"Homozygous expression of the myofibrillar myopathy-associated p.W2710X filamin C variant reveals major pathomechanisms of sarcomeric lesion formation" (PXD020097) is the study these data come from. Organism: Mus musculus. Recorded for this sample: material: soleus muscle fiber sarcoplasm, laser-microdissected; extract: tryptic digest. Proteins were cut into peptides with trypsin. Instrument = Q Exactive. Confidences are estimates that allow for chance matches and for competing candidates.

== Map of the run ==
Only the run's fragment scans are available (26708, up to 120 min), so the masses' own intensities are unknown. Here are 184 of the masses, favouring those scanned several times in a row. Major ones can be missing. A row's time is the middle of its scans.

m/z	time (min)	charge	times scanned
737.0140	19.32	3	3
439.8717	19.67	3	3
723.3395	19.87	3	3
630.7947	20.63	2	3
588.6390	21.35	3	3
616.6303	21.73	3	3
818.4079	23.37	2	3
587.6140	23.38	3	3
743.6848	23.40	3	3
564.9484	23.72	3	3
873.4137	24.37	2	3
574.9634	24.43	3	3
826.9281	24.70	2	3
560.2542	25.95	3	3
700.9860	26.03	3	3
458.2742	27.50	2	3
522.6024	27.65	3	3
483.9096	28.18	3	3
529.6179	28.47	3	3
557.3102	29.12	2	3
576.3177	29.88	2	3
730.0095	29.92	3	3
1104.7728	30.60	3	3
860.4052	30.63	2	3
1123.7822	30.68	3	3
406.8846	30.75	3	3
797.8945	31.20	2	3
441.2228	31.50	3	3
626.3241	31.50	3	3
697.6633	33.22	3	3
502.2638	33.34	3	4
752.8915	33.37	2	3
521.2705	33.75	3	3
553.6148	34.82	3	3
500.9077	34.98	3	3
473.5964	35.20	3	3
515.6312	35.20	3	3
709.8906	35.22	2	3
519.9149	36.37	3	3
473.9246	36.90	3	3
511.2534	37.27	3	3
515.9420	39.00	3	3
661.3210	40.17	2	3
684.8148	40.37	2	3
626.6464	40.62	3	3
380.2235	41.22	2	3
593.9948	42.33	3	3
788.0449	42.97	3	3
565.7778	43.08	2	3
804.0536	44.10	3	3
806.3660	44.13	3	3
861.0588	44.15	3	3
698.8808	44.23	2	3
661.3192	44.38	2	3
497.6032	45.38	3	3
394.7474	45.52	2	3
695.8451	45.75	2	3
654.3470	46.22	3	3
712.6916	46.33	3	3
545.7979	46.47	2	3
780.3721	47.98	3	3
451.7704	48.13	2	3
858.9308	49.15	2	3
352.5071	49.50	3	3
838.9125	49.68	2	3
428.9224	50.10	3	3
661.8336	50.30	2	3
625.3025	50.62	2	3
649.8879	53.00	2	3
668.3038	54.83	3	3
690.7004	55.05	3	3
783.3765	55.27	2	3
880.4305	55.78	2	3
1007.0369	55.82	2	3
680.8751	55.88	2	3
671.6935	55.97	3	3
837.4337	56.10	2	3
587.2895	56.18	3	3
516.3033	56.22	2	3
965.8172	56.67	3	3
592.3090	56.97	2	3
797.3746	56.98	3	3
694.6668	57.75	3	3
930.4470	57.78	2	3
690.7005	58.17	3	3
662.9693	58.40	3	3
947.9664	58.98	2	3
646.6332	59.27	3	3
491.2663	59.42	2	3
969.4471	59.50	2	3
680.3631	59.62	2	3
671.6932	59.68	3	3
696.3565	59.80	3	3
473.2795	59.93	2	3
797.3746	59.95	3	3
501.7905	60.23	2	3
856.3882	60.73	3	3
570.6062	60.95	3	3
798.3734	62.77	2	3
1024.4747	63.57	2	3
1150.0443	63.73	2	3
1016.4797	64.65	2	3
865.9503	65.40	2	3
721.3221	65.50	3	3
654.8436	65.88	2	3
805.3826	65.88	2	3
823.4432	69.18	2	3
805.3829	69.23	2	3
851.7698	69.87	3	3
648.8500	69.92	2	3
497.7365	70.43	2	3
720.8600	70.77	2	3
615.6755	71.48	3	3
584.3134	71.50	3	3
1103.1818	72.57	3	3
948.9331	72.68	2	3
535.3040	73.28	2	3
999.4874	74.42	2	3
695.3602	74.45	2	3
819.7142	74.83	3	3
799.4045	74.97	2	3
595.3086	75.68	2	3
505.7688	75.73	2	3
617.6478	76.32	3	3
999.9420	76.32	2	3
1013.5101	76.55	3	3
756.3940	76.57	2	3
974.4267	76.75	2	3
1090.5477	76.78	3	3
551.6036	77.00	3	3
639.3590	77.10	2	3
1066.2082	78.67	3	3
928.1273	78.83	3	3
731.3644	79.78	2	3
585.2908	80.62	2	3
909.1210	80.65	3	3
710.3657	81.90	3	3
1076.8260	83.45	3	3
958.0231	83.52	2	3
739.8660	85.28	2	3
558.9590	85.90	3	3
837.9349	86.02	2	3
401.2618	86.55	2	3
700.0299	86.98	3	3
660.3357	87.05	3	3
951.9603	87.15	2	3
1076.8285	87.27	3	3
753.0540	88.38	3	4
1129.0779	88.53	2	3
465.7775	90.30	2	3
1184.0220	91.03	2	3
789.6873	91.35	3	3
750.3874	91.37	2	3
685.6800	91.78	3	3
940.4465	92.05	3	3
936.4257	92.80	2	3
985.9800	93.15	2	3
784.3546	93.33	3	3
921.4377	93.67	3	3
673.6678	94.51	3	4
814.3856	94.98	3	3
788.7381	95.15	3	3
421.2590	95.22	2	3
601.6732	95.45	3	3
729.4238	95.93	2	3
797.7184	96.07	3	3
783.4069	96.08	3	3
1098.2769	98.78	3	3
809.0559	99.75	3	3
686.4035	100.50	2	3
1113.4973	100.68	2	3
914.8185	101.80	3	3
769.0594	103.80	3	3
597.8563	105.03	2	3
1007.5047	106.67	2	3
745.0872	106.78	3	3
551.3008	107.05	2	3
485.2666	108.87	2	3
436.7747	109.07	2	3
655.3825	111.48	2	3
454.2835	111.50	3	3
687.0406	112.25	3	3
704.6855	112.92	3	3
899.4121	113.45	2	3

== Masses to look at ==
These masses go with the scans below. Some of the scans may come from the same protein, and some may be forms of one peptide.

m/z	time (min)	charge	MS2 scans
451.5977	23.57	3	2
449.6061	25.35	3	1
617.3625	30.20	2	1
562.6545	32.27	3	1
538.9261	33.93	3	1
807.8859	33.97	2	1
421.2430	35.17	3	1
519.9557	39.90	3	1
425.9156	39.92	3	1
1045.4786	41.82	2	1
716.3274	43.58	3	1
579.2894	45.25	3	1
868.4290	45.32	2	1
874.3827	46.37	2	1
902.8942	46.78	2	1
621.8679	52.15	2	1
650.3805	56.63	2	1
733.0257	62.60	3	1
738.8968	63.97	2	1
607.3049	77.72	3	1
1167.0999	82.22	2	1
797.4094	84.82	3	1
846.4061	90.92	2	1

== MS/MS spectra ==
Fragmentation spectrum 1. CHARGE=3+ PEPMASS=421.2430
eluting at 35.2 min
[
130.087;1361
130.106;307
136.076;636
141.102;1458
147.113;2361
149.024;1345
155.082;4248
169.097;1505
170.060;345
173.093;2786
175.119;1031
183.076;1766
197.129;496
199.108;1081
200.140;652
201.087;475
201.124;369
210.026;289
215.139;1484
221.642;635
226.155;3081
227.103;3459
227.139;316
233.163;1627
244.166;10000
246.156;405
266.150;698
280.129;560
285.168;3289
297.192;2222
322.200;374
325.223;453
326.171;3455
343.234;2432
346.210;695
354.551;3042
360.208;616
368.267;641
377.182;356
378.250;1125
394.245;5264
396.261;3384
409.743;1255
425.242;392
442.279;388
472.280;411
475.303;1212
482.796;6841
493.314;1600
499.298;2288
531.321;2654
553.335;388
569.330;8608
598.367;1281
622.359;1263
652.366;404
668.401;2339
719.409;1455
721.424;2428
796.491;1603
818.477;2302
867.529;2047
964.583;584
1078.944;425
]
Candidate: EAPPAKVPEVPK
P(correct): 0.99
Source protein: Titin (Ttn, A2ASS6)
Annotation: 147.113 y1 +K | 244.166 y2 +P | 343.234 y3 +V | 472.280 y4 +E | 569.330 y5 +P | 285.168 y5(2+) | 668.401 y6 +V | 796.491 y7 +K | 867.529 y8 +A | 964.583 y9 +P | 482.796 y9(2+) | 322.200 y9(3+) | 531.321 y10(2+) +P | 354.551 y10(3+) | 201.087 b2 +EA | 130.087 y1-NH3 | 226.155 y2-H2O | 227.139 y2-NH3 | 325.223 y3-H2O | 183.076 b2-H2O | 280.129 b3-H2O | 377.182 b4-H2O | 173.093 a2 | 141.102 internal AP-CO | 169.097 internal AP | 197.129 internal VP | 199.108 internal PE-CO | 200.140 internal AK | 227.103 internal PE | 266.150 internal APP | 297.192 internal PAK | 326.171 internal VPE | 394.245 internal PPAK | 396.261 internal PAKV | 425.242 internal VPEV | 493.314 internal PPAKV | 622.359 internal PAKVPE

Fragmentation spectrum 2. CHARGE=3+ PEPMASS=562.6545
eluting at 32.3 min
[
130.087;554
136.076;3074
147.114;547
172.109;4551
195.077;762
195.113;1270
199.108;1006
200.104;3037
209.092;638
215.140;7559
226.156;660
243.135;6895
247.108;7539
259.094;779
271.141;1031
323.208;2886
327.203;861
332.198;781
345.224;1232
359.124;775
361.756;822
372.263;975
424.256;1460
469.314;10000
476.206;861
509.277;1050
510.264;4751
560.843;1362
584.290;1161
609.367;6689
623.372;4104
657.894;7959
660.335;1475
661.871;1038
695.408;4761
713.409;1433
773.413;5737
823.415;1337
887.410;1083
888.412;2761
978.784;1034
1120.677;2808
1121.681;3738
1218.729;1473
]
Candidate: IEEPPPTKVPEPPKK
P(correct): 0.99
Source protein: Titin (Ttn, A2ASS6)
Annotation: 147.114 y1 +K | 372.263 y3 +PK | 469.314 y4 +P | 695.408 y6 +PE | 1120.677 y10 | 560.843 y10(2+) | 609.367 y11(2+) +P | 657.894 y12(2+) +P | 243.135 b2 +IE | 130.087 y1-NH3 | 713.409 y13-H2O(2+) | 215.140 a2 | 195.113 internal PP | 199.108 internal PT | 226.156 internal PK | 259.094 internal EE | 323.208 internal PPK | 327.203 internal PTK | 424.256 internal PPTK | 1121.681 y10 iso1

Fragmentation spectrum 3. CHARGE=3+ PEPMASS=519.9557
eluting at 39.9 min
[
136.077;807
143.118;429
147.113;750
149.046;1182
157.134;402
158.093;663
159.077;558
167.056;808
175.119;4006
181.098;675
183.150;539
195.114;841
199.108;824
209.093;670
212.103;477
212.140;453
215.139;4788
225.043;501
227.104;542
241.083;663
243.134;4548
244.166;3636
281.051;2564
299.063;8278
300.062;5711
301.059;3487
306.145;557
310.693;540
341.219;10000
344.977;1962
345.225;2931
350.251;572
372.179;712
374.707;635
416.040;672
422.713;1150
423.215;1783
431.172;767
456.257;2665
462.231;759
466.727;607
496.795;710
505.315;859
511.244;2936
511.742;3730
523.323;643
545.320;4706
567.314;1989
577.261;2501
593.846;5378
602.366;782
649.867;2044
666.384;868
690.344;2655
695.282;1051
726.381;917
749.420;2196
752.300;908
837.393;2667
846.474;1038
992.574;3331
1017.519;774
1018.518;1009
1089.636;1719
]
Compared with scan 2, the neutral mass is about 128.10 Da lighter. The peaks in common include scan 2's b2 and y1. Shifted by that mass, divided by the ion's charge: scan 2's y3 to 244.166 (y2 here), y4 to 341.219 (y3 here), y6 to 567.314 (y5 here), y10 to 992.574 (y9 here), y10(2+) to 496.795 (y9(2+) here).
Candidate: IEEPPPTKVPEPPK
P(correct): 0.99
Source protein: Titin (Ttn, A2ASS6)
Annotation: 147.113 y1 +K | 244.166 y2 +P | 341.219 y3 +P | 567.314 y5 +PE | 666.384 y6 +V | 992.574 y9 +PTK | 496.795 y9(2+) | 1089.636 y10 +P | 545.320 y10(2+) | 593.846 y11(2+) +P | 243.134 b2 +IE | 372.179 b3 +E | 215.139 a2 | 523.323 internal PPTKV

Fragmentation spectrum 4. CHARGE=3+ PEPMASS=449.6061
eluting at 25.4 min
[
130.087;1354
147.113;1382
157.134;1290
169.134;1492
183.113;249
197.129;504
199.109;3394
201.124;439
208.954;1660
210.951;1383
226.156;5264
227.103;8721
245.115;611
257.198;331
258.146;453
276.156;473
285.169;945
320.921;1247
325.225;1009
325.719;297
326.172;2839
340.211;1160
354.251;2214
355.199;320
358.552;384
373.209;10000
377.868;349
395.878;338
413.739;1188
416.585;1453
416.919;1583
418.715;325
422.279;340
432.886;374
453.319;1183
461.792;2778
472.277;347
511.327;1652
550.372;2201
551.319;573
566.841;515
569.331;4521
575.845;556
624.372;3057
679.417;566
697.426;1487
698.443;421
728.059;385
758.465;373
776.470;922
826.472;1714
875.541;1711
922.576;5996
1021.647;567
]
Candidate: VPEVPKKPVPEK
P(correct): 0.99
Source protein: Titin (Ttn, A2ASS6)
Annotation: 147.113 y1 +K | 276.156 y2 +E | 373.209 y3 +P | 472.277 y4 +V | 569.331 y5 +P | 285.169 y5(2+) | 697.426 y6 +K | 922.576 y8 +PK | 461.792 y8(2+) | 1021.647 y9 +V | 511.327 y9(2+) | 575.845 y10(2+) +E | 624.372 y11(2+) +P | 416.585 y11(3+) | 197.129 b2 +VP | 326.172 b3 +E | 875.541 b8 | 130.087 y1-NH3 | 258.146 y2-H2O | 355.199 y3-H2O | 551.319 y5-H2O | 679.417 y6-H2O | 340.211 y6-H2O(2+) | 566.841 y10-H2O(2+) | 169.134 a2 | 199.109 internal PE-CO | 226.156 internal PK | 227.103 internal PE | 257.198 internal KK | 325.225 internal VPK | 354.251 internal PKK | 422.279 internal KPVP | 453.319 internal VPKK | 550.372 internal PKKPV | 416.919 y11(3+) iso1

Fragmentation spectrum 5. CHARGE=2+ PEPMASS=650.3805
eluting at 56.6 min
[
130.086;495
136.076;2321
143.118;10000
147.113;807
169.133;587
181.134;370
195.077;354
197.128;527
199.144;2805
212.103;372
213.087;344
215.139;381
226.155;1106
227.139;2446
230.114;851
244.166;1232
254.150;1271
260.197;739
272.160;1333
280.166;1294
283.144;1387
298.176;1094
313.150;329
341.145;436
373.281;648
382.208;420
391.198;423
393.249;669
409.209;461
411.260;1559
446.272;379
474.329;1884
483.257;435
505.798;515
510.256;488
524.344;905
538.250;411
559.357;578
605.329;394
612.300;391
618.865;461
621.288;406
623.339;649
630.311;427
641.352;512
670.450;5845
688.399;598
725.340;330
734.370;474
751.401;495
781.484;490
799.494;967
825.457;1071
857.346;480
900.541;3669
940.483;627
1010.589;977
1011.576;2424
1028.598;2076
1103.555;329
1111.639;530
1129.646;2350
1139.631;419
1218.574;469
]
Candidate: [+57.0215]-LTQTEPVTLIK
P(correct): 0.80
Source protein: Titin (Ttn, A2ASS6), if the peptide is right
Annotation: 147.113 y1 +K | 260.197 y2 +I | 373.281 y3 +L | 474.329 y4 +T | 670.450 y6 +PV | 799.494 y7 +E | 900.541 y8 +T | 1028.598 y9 +Q | 1129.646 y10 +T | 272.160 b2 +[+57.0215]-LT | 630.311 b5 +QTE | 130.086 y1-NH3 | 781.484 y7-H2O | 1010.589 y9-H2O | 1011.576 y9-NH3 | 505.798 y9-H2O(2+) | 1111.639 y10-H2O | 254.150 b2-H2O | 382.208 b3-H2O | 483.257 b4-H2O | 612.300 b5-H2O | 143.118 a1 | 244.166 a2 | 169.133 internal PV-CO | 197.128 internal PV | 212.103 internal TQ-H2O | 215.139 internal TL | 230.114 internal TQ | 280.166 internal PVT-H2O | 298.176 internal PVT | 411.260 internal PVTL | 524.344 internal PVTLI

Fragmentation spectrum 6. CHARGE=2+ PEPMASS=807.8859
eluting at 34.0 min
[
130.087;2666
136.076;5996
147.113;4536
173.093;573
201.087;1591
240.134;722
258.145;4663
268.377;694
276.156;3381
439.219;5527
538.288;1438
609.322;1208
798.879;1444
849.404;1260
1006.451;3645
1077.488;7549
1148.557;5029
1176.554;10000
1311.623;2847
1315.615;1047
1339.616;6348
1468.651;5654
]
Candidate: EAVYEREEAVYEK
P(correct): 0.99
Source protein: Titin (Ttn, A2ASS6)
Annotation: 147.113 y1 +K | 276.156 y2 +E | 439.219 y3 +Y | 538.288 y4 +V | 609.322 y5 +A | 1315.615 y10 | 201.087 b2 +EA | 1006.451 b8 | 1077.488 b9 +A | 1176.554 b10 +V | 1339.616 b11 +Y | 1468.651 b12 +E | 130.087 y1-NH3 | 258.145 y2-H2O | 849.404 y7-H2O | 173.093 a2 | 1148.557 a10 | 1311.623 a11 | 798.879 precursor-H2O(2+) | 136.076 Imm-Y

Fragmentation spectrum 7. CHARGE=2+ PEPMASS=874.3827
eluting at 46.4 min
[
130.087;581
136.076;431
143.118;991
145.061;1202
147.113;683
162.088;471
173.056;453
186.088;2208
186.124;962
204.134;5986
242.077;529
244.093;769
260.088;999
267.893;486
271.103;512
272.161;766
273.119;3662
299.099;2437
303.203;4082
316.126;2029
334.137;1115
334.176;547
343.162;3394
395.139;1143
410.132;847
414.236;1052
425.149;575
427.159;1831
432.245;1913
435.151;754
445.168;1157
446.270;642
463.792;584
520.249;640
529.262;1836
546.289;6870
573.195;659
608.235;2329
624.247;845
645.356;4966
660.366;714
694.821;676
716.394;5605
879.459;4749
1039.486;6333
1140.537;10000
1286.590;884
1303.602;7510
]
Candidate: GDSGQYTC[+57.0215]YAVNEVGK
P(correct): 0.99
Source protein: Titin (Ttn, A2ASS6)
Annotation: 147.113 y1 +K | 204.134 y2 +G | 303.203 y3 +V | 432.245 y4 +E | 546.289 y5 +N | 645.356 y6 +V | 716.394 y7 +A | 879.459 y8 +Y | 1039.486 y9 +C[+57.0215] | 520.249 y9(2+) | 1140.537 y10 +T | 1303.602 y11 +Y | 173.056 b2 +GD | 260.088 b3 +S | 445.168 b5 +GQ | 608.235 b6 +Y | 130.087 y1-NH3 | 186.124 y2-H2O | 414.236 y4-H2O | 529.262 y5-NH3 | 242.077 b3-H2O | 299.099 b4-H2O | 427.159 b5-H2O | 145.061 a2 | 186.088 internal GQ | 244.093 internal NE | 273.119 internal SGQ | 334.176 internal YAV | 343.162 internal VNE | 395.139 internal C[+57.0215]YA | 425.149 internal YTC[+57.0215] | 136.076 Imm-Y

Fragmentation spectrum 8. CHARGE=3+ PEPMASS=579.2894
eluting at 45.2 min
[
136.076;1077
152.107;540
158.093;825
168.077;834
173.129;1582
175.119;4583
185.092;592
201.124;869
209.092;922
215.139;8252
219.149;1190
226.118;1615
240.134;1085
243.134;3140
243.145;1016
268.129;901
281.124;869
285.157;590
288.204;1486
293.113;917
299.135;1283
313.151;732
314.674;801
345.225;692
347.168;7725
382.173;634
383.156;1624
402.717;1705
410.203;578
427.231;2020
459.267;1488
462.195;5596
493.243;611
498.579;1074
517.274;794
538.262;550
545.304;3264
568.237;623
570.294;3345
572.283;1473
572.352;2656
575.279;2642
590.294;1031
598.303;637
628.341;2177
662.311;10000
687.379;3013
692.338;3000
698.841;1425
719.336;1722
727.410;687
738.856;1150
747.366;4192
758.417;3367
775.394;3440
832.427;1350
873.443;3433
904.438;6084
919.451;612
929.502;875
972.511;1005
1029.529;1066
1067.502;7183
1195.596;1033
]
Candidate: LEPSNKYEISIDGDR
P(correct): 0.99
Source protein: Titin (Ttn, A2ASS6)
Annotation: 175.119 y1 +R | 347.168 y3 +GD | 462.195 y4 +D | 575.279 y5 +I | 662.311 y6 +S | 775.394 y7 +I | 904.438 y8 +E | 1067.502 y9 +Y | 1195.596 y10 +K | 598.303 y10(2+) | 698.841 y12(2+) +SN | 747.366 y13(2+) +P | 498.579 y13(3+) | 243.134 b2 +LE | 832.427 b7 | 158.093 y1-NH3 | 738.856 y13-NH3(2+) | 572.283 b10-H2O(2+) | 215.139 a2 | 173.129 internal IS-CO | 185.092 internal PS | 201.124 internal IS | 243.145 internal NK | 281.124 internal PSN-H2O | 293.113 internal YE | 299.135 internal PSN | 427.231 internal PSNK | 493.243 internal SNKY | 590.294 internal PSNKY | 719.336 internal PSNKYE | 136.076 Imm-Y
Probably co-isolated: QGVDADINGLR [z=2] - 285.157 b3 | 288.204 y2 | 345.225 y3 | 459.267 y4 | 572.352 y5 | 687.379 y6 | 758.417 y7 | 873.443 y8 | 972.511 y9 | 1029.529 y10

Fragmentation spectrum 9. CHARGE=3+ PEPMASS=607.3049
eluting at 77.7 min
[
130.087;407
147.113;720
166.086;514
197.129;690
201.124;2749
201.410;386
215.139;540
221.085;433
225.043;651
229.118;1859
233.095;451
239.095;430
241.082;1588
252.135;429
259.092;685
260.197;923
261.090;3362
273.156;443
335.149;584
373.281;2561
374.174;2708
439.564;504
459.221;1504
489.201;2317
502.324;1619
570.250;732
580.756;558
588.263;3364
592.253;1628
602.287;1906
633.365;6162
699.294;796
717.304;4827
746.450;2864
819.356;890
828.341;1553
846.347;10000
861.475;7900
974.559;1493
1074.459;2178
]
Candidate: KGSGEEEEIDIMELLK
P(correct): 0.99
Source protein: Titin (Ttn, A2ASS6)
Annotation: 147.113 y1 +K | 260.197 y2 +L | 373.281 y3 +L | 502.324 y4 +E | 633.365 y5 +M | 746.450 y6 +I | 861.475 y7 +D | 974.559 y8 +I | 273.156 b3 +KGS | 459.221 b5 +GE | 588.263 b6 +E | 717.304 b7 +E | 846.347 b8 +E | 1074.459 b10 +ID | 130.087 y1-NH3 | 570.250 b6-H2O | 699.294 b7-H2O | 828.341 b8-H2O | 201.124 internal ID-CO | 229.118 internal ID | 233.095 internal ME-CO | 241.082 internal EE-H2O | 259.092 internal EE | 261.090 internal ME | 374.174 internal IME | 489.201 internal DIME

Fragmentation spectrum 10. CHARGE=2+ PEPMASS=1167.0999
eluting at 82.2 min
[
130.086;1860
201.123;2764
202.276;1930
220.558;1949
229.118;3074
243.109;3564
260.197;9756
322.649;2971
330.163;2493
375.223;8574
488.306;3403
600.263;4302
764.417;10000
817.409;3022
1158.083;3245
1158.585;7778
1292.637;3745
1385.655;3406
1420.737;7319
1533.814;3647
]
Candidate: DIENQTVLKDNDAIFEIDIK
P(correct): 0.99
Source protein: Titin (Ttn, A2ASS6)
Annotation: 260.197 y2 +IK | 375.223 y3 +D | 488.306 y4 +I | 764.417 y6 +FE | 1292.637 y11 | 1420.737 y12 +K | 1533.814 y13 +L | 229.118 b2 +DI | 600.263 b5 +ENQ | 1385.655 b12 | 130.086 y1-NH3 | 201.123 a2 | 330.163 a3 | 1158.083 precursor-H2O(2+) | 1158.585 precursor-NH3(2+) | 243.109 internal NQ

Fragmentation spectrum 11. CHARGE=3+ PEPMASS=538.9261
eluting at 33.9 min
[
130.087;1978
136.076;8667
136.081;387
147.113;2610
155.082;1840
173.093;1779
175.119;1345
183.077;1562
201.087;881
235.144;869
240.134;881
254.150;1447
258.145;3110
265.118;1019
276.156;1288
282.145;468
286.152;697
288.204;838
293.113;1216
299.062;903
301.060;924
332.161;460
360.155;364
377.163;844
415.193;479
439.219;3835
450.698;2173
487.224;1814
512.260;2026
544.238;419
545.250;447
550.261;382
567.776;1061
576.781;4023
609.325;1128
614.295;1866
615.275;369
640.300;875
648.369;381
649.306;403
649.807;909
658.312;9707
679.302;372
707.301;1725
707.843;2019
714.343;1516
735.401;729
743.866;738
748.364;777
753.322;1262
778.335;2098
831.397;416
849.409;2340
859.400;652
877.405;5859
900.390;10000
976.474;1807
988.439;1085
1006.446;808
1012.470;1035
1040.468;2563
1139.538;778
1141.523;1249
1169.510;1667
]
The same neutral mass as scan 6, at another charge and at about the same time. Recurring here: that scan's b2, b8, y1, y2, y3 and y5.
Candidate: EAVYEREEAVYEK
P(correct): 0.99
Source protein: Titin (Ttn, A2ASS6)
Annotation: 147.113 y1 +K | 276.156 y2 +E | 439.219 y3 +Y | 609.325 y5 +AV | 512.260 y8(2+) +REE | 576.781 y9(2+) +E | 658.312 y10(2+) +Y | 707.843 y11(2+) +V | 201.087 b2 +EA | 748.364 b6 | 877.405 b7 +E | 1006.446 b8 +E | 130.087 y1-NH3 | 258.145 y2-H2O | 567.776 y9-H2O(2+) | 649.306 y10-H2O(2+) | 183.077 b2-H2O | 282.145 b3-H2O | 859.400 b7-H2O | 988.439 b8-H2O | 173.093 a2 | 849.409 a7 | 265.118 internal YE-CO | 286.152 internal ER | 293.113 internal YE | 415.193 internal ERE | 544.238 internal EREE | 136.076 Imm-Y

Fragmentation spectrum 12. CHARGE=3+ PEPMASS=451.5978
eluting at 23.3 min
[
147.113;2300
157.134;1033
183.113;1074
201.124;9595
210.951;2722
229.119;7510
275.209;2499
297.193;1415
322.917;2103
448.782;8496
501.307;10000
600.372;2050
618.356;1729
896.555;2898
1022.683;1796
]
Candidate: VEVEPAKVPEKK
P(correct): 0.99
Source protein: Titin (Ttn, A2ASS6)
Annotation: 147.113 y1 +K | 275.209 y2 +K | 501.307 y4 +PE | 600.372 y5 +V | 896.555 y8 +PAK | 448.782 y8(2+) | 229.119 b2 +VE | 618.356 y11-H2O(2+) | 201.124 a2 | 297.193 internal PAK

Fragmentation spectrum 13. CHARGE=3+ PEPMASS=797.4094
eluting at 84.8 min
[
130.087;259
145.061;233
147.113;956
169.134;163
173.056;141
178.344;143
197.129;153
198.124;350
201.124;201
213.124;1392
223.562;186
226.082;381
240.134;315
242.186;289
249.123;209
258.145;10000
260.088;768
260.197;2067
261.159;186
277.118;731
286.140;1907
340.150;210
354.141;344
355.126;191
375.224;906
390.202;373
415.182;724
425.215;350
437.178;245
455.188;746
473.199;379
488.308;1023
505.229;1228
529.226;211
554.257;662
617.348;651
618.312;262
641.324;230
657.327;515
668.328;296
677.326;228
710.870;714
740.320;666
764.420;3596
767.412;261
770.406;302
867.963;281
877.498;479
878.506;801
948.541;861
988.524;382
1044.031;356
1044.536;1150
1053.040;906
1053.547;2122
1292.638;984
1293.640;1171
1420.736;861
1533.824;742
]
Compared with scan 10, the neutral mass is about 57.02 Da heavier. The peaks in common include that scan's y2, y3, y4, y6, y11, y12 and y13. Moved by the same mass: scan 10's b2 to 286.140.
Candidate: [+57.0215]-DIENQTVLKDNDAIFEIDIK
P(correct): 0.80
Runners-up: D[+57.0215]IENQTVLKDNDAIFEIDIK, 0.05
These differ only in where the modification sits.
Source protein: Titin (Ttn, A2ASS6)
Annotation (best match): 147.113 y1 +K | 260.197 y2 +I | 375.224 y3 +D | 488.308 y4 +I | 617.348 y5 +E | 764.420 y6 +F | 877.498 y7 +I | 948.541 y8 +A | 1292.638 y11 +DND | 1420.736 y12 +K | 710.870 y12(2+) | 1533.824 y13 +L | 767.412 y13(2+) | 988.524 y17(2+) | 1053.040 y18(2+) +E | 173.056 b1 +[+57.0215]-D | 286.140 b2 +I | 415.182 b3 +E | 529.226 b4 +N | 130.087 y1-NH3 | 242.186 y2-H2O | 1044.031 y18-H2O(2+) | 1044.536 y18-NH3(2+) | 740.320 b6-H2O | 145.061 a1 | 258.145 a2 | 201.124 internal TV | 249.123 internal FE-CO | 261.159 internal IF | 277.118 internal FE | 390.202 internal IFE | 473.199 internal ENQT | 505.229 internal FEID | 1053.547 y18(2+) iso1 | 1293.640 y11 iso1

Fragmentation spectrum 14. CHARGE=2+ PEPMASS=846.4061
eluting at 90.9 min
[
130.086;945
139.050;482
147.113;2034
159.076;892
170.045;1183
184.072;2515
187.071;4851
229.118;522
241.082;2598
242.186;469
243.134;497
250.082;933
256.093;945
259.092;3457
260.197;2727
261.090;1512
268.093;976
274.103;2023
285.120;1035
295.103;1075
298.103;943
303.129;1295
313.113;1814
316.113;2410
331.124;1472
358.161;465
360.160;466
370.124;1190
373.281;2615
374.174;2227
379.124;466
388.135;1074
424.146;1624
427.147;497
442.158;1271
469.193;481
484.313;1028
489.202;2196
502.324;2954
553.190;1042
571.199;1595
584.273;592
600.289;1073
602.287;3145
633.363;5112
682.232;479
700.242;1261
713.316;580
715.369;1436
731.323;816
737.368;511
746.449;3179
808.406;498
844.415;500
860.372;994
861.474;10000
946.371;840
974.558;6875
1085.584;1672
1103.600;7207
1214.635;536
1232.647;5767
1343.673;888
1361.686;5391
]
Compared with scan 9, the neutral mass is about 128.10 Da lighter. The peaks in common include that scan's y1, y2, y3, y4, y5, y6, y7 and y8. Moved by the same mass: that scan's b5 to 331.124 (b4 here), b10 to 946.371 (b9 here).
Candidate: GSGEEEEIDIMELLK
P(correct): 0.99
Source protein: Titin (Ttn, A2ASS6)
Annotation: 147.113 y1 +K | 260.197 y2 +L | 373.281 y3 +L | 502.324 y4 +E | 633.363 y5 +M | 746.449 y6 +I | 861.474 y7 +D | 974.558 y8 +I | 1103.600 y9 +E | 1232.647 y10 +E | 1361.686 y11 +E | 331.124 b4 | 946.371 b9 | 130.086 y1-NH3 | 242.186 y2-H2O | 484.313 y4-H2O | 1085.584 y9-H2O | 1214.635 y10-H2O | 1343.673 y11-H2O | 184.072 b3-H2O | 313.113 b4-H2O | 442.158 b5-H2O | 571.199 b6-H2O | 700.242 b7-H2O | 303.129 a4 | 159.076 internal GE-CO | 187.071 internal GE | 229.118 internal ID | 241.082 internal EE-H2O | 243.134 internal EI | 256.093 internal SGE-H2O | 259.092 internal EE | 261.090 internal ME | 274.103 internal SGE | 298.103 internal GEE-H2O | 316.113 internal GEE | 358.161 internal EID | 360.160 internal DIM | 370.124 internal EEE-H2O | 374.174 internal IME | 388.135 internal EEE | 489.202 internal DIME

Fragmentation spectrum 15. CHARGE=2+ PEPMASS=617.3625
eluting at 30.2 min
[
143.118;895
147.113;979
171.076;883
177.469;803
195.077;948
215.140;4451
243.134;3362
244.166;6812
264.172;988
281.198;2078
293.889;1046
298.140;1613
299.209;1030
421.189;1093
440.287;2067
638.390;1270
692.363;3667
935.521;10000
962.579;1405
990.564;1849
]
Candidate: KAVPEAPTPVPK
P(correct): 0.90
Source protein: Titin (Ttn, A2ASS6)
Annotation: 147.113 y1 +K | 244.166 y2 +P | 440.287 y4 +PV | 638.390 y6 +PT | 935.521 y9 +PEA | 299.209 b3 +KAV | 990.564 b10 | 281.198 b3-H2O | 298.140 internal PEA

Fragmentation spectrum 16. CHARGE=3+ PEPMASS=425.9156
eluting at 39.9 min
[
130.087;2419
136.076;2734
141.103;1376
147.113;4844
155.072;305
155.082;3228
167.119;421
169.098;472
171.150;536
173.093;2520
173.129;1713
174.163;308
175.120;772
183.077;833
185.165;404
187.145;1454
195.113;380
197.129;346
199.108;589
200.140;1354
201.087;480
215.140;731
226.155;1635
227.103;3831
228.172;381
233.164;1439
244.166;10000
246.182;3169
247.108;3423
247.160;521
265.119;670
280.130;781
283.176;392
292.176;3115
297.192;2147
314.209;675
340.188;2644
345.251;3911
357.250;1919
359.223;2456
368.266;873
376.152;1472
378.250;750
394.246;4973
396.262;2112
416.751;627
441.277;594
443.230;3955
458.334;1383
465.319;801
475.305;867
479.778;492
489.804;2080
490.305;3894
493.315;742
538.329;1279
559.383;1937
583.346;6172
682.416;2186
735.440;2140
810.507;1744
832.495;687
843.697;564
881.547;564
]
Candidate: EAPPAKVPEIPK
P(correct): 0.99
Source protein: Titin (Ttn, A2ASS6)
Annotation: 147.113 y1 +K | 244.166 y2 +P | 357.250 y3 +I | 583.346 y5 +PE | 292.176 y5(2+) | 682.416 y6 +V | 810.507 y7 +K | 881.547 y8 +A | 441.277 y8(2+) | 489.804 y9(2+) +P | 538.329 y10(2+) +P | 359.223 y10(3+) | 201.087 b2 +EA | 130.087 y1-NH3 | 226.155 y2-H2O | 183.077 b2-H2O | 280.130 b3-H2O | 173.093 a2 | 297.192 internal PAK | 340.188 internal PEI | 394.246 internal PPAK | 396.262 internal PAKV | 493.315 internal PPAKV

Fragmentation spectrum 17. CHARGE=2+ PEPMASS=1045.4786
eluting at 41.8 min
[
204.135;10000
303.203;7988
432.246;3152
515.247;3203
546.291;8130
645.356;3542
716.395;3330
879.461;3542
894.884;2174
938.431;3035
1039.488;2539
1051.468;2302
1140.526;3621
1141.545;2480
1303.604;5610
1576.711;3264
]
Against scan 7, this peptide measures about 342.19 Da heavier. The peaks in common include that scan's y4, y5, y6, y7, y8, y9, y10 and y11. Shifted by that mass: that scan's b2 to 515.247 (b5 here).
Candidate: VDKGDSGQYTC[+57.0215]YAVNEVGK
P(correct): 0.99
Source protein: Titin (Ttn, A2ASS6)
Annotation: 204.135 y2 +GK | 303.203 y3 +V | 432.246 y4 +E | 546.291 y5 +N | 645.356 y6 +V | 716.395 y7 +A | 879.461 y8 +Y | 1039.488 y9 +C[+57.0215] | 1140.526 y10 +T | 1303.604 y11 +Y | 938.431 y17(2+) | 515.247 b5 | 1051.468 b10

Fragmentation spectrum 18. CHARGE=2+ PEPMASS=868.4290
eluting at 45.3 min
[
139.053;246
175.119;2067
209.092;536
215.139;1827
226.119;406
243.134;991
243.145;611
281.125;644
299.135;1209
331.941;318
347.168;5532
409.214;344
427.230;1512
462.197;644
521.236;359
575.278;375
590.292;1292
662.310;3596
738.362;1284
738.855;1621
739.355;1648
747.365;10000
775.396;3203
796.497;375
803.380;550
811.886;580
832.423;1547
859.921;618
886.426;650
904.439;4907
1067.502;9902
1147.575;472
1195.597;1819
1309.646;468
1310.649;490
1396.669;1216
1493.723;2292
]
The same neutral mass as scan 8, at another charge and at about the same time. Shared peaks include scan 8's y4, y5, y6, y7, y8, y9, y10 and y13(2+).
Candidate: LEPSNKYEISIDGDR
P(correct): 0.99
Source protein: Titin (Ttn, A2ASS6)
Annotation: 175.119 y1 +R | 347.168 y3 +GD | 462.197 y4 +D | 575.278 y5 +I | 662.310 y6 +S | 775.396 y7 +I | 904.439 y8 +E | 1067.502 y9 +Y | 1195.597 y10 +K | 1309.646 y11 +N | 1396.669 y12 +S | 1493.723 y13 +P | 747.365 y13(2+) | 811.886 y14(2+) +E | 243.134 b2 +LE | 832.423 b7 | 886.426 y8-H2O | 738.362 y13-H2O(2+) | 738.855 y13-NH3(2+) | 803.380 y14-NH3(2+) | 409.214 b4-H2O | 215.139 a2 | 859.921 precursor-NH3(2+) | 243.145 internal NK | 281.125 internal PSN-H2O | 299.135 internal PSN | 427.230 internal PSNK | 590.292 internal PSNKY | 739.355 y13-NH3(2+) iso1 | 1310.649 y11 iso1

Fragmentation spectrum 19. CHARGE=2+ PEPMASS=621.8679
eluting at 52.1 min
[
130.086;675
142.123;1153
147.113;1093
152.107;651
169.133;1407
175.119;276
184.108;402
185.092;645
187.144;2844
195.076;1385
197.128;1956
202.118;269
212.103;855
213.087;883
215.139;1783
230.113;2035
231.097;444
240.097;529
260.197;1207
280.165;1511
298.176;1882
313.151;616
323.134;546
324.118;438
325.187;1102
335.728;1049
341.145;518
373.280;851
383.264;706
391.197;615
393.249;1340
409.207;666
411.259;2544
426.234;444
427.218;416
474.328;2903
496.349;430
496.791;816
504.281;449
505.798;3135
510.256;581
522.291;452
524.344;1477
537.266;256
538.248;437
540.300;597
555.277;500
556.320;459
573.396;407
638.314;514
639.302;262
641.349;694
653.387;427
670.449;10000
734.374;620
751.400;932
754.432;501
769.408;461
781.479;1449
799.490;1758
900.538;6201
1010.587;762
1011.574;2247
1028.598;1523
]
Candidate: LTQTEPVTLIK
P(correct): 0.99
Source protein: Titin (Ttn, A2ASS6)
Annotation: 147.113 y1 +K | 260.197 y2 +I | 373.280 y3 +L | 474.328 y4 +T | 573.396 y5 +V | 670.449 y6 +P | 335.728 y6(2+) | 799.490 y7 +E | 900.538 y8 +T | 1028.598 y9 +Q | 215.139 b2 +LT | 769.408 b7 | 130.086 y1-NH3 | 781.479 y7-H2O | 1010.587 y9-H2O | 1011.574 y9-NH3 | 505.798 y9-H2O(2+) | 556.320 y10-H2O(2+) | 197.128 b2-H2O | 325.187 b3-H2O | 426.234 b4-H2O | 427.218 b4-NH3 | 555.277 b5-H2O | 751.400 b7-H2O | 187.144 a2 | 202.118 internal TQ-CO | 212.103 internal TQ-H2O | 213.087 internal TE-H2O | 230.113 internal TQ | 231.097 internal TE | 280.165 internal PVT-H2O | 298.176 internal PVT | 411.259 internal PVTL | 524.344 internal PVTLI

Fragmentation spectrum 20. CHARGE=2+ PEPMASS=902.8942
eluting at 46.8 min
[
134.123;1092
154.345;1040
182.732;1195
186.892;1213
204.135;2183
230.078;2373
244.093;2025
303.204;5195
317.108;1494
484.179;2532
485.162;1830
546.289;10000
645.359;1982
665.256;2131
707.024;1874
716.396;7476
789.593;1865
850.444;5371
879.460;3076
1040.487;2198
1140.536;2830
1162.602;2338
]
Compared with scan 7, the neutral mass is about 57.02 Da heavier. Shared peaks include that scan's y2, y3, y5, y6, y7, y8 and y10. Shifted by that mass: scan 7's b2 to 230.078, b3 to 317.108, b6 to 665.256.
Candidate: [+57.0215]-GDSGQYTC[+57.0215]YAVNEVGK
P(correct): 0.65
Runners-up: GD[+57.0215]SGQYTC[+57.0215]YAVNEVGK, 0.05
These differ only in where the modification sits.
Source protein: Titin (Ttn, A2ASS6), if the peptide is right
Annotation (best match): 204.135 y2 +GK | 303.204 y3 +V | 546.289 y5 +NE | 645.359 y6 +V | 716.396 y7 +A | 879.460 y8 +Y | 1140.536 y10 +TC[+57.0215] | 230.078 b2 +[+57.0215]-GD | 317.108 b3 +S | 665.256 b6 +GQY | 484.179 b5-H2O | 485.162 b5-NH3 | 244.093 internal NE

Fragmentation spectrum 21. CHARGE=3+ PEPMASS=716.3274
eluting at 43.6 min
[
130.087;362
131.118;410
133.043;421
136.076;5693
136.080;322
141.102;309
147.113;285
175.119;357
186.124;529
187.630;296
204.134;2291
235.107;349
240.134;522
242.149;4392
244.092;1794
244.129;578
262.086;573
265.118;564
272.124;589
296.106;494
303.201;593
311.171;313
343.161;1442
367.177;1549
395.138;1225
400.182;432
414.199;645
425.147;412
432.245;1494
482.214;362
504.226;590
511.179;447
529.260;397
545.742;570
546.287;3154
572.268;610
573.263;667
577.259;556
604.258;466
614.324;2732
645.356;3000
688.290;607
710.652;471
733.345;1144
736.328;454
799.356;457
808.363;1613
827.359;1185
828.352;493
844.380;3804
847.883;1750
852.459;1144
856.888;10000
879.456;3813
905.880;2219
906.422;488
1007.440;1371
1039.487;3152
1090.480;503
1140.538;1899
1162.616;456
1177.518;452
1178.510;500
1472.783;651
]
Against scan 17, this peptide measures about 57.02 Da heavier. Shared peaks include that scan's y2, y3, y4, y5, y6, y8, y9 and y10. Shifted by that mass: that scan's b5 to 572.268.
Candidate: [+57.0215]-VDKGDSGQYTC[+57.0215]YAVNEVGK
P(correct): 0.60
Runners-up: VD[+57.0215]KGDSGQYTC[+57.0215]YAVNEVGK, 0.10
These differ only in where the modification sits.
Source protein: Titin (Ttn, A2ASS6), if the peptide is right
Annotation (best match): 147.113 y1 +K | 204.134 y2 +G | 303.201 y3 +V | 432.245 y4 +E | 546.287 y5 +N | 645.356 y6 +V | 879.456 y8 +YA | 1039.487 y9 +C[+57.0215] | 1140.538 y10 +T | 272.124 b2 +[+57.0215]-VD | 572.268 b5 +KGD | 844.380 b8 +SGQ | 1007.440 b9 +Y | 504.226 b9(2+) | 130.087 y1-NH3 | 186.124 y2-H2O | 529.260 y5-NH3 | 736.328 y13-NH3(2+) | 827.359 b8-NH3 | 1090.480 b10-H2O | 545.742 b10-H2O(2+) | 244.129 a2 | 710.652 precursor-NH3(3+) | 235.107 internal YA | 244.092 internal NE | 262.086 internal TC[+57.0215] | 265.118 internal YT | 343.161 internal VNE | 395.138 internal C[+57.0215]YA | 400.182 internal NEVG | 414.199 internal AVNE | 425.147 internal YTC[+57.0215] | 133.043 Imm-C(cam) | 136.076 Imm-Y

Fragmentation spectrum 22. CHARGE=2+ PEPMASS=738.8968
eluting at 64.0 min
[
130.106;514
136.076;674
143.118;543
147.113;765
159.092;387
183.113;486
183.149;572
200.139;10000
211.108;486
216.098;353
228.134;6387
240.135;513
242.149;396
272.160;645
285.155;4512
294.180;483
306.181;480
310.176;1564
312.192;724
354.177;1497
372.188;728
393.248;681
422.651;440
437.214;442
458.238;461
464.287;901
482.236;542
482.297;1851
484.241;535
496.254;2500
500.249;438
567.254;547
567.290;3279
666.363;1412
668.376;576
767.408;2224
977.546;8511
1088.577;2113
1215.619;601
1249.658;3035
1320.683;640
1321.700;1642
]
Candidate: [+57.0215]-VAGSQPITVAWYK
P(correct): 0.85
Source protein: Titin (Ttn, A2ASS6)
Annotation: 147.113 y1 +K | 310.176 y2 +Y | 496.254 y3 +W | 567.290 y4 +A | 666.363 y5 +V | 767.408 y6 +T | 977.546 y8 +PI | 1249.658 y11 +GSQ | 1320.683 y12 +A | 228.134 b2 +[+57.0215]-VA | 285.155 b3 +G | 372.188 b4 +S | 500.249 b5 +Q | 1088.577 y9-NH3 | 354.177 b4-H2O | 482.236 b5-H2O | 200.139 a2 | 216.098 internal SQ | 272.160 internal TVA | 294.180 internal PIT-H2O | 312.192 internal PIT | 458.238 internal TVAW | 482.297 internal PITVA | 668.376 internal PITVAW | 136.076 Imm-Y | 159.092 Imm-W

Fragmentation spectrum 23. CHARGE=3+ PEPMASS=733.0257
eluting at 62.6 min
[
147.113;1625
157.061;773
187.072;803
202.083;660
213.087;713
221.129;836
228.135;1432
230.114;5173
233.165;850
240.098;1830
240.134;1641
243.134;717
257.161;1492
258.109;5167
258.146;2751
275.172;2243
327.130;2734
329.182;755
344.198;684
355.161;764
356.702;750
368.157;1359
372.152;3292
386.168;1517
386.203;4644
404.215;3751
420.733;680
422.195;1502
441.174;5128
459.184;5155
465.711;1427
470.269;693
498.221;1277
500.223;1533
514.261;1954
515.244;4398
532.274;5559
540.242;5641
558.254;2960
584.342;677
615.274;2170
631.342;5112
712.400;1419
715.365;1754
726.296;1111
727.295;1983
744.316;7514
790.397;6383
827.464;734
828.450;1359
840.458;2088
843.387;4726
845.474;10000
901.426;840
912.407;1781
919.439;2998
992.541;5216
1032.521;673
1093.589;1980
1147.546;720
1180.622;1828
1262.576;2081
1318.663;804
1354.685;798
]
Candidate: [+57.0215]-AENSVGEVSSSTFLTVQEQK
P(correct): 0.65
Runners-up: AE[+57.0215]NSVGEVSSSTFLTVQEQK, 0.05
These differ only in where the modification sits.
Source protein: Titin (Ttn, A2ASS6), if the peptide is right
Annotation (best match): 147.113 y1 +K | 275.172 y2 +Q | 404.215 y3 +E | 532.274 y4 +Q | 631.342 y5 +V | 845.474 y7 +LT | 992.541 y8 +F | 1093.589 y9 +T | 1180.622 y10 +S | 1354.685 y12 +SS | 258.109 b2 +[+57.0215]-AE | 372.152 b3 +N | 459.184 b4 +S | 558.254 b5 +V | 615.274 b6 +G | 744.316 b7 +E | 843.387 b8 +V | 257.161 y2-H2O | 258.146 y2-NH3 | 386.203 y3-H2O | 514.261 y4-H2O | 515.244 y4-NH3 | 715.365 y6-NH3 | 827.464 y7-H2O | 828.450 y7-NH3 | 240.098 b2-H2O | 441.174 b4-H2O | 540.242 b5-H2O | 727.295 b7-NH3 | 912.407 b9-H2O | 230.114 a2 | 187.072 internal GE | 202.083 internal NS | 228.135 internal VQ | 329.182 internal TVQ | 368.157 internal QEQ-H2O | 386.168 internal QEQ

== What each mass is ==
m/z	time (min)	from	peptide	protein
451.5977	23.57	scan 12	VEVEPAKVPEKK	Ttn
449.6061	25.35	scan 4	VPEVPKKPVPEK	Ttn
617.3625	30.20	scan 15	KAVPEAPTPVPK	Ttn
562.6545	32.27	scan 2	IEEPPPTKVPEPPKK	Ttn
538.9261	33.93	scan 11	EAVYEREEAVYEK	Ttn
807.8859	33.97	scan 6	EAVYEREEAVYEK	Ttn
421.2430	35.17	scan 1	EAPPAKVPEVPK	Ttn
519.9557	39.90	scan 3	IEEPPPTKVPEPPK	Ttn
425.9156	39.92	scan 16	EAPPAKVPEIPK	Ttn
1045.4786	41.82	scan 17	VDKGDSGQYTC[+57.0215]YAVNEVGK	Ttn
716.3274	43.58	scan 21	[+57.0215]-VDKGDSGQYTC[+57.0215]YAVNEVGK (uncertain)	Ttn, if the peptide is right
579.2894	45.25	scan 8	LEPSNKYEISIDGDR	Ttn
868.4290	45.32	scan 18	LEPSNKYEISIDGDR	Ttn
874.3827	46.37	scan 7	GDSGQYTC[+57.0215]YAVNEVGK	Ttn
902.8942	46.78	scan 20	[+57.0215]-GDSGQYTC[+57.0215]YAVNEVGK (uncertain)	Ttn, if the peptide is right
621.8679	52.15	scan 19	LTQTEPVTLIK	Ttn
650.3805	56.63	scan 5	[+57.0215]-LTQTEPVTLIK (uncertain)	Ttn, if the peptide is right
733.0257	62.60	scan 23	[+57.0215]-AENSVGEVSSSTFLTVQEQK (uncertain)	Ttn, if the peptide is right
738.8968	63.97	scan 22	[+57.0215]-VAGSQPITVAWYK	Ttn
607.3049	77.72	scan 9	KGSGEEEEIDIMELLK	Ttn
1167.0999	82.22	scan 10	DIENQTVLKDNDAIFEIDIK	Ttn
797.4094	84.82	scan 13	[+57.0215]-DIENQTVLKDNDAIFEIDIK (site uncertain)	Ttn
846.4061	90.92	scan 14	GSGEEEEIDIMELLK	Ttn

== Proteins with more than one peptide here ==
- Scans 1, 2, 3, 4, 6, 7, 8, 9, 10, 11, 12, 13, 14, 15, 16, 17, 18, 19 and 22: 16 peptides of Titin (Ttn, A2ASS6). These scans cover residues 9103-9121, 9161-9173, 9457-9472, 9538-9568, 9585-9599, 9941-9953, 10425-10436, 10447-10461, 10876-10887, 10936-10947, 10958-10969 and 11210-11221 of its 35213 residues. Scans 5, 20, 21 and 23 may belong here too.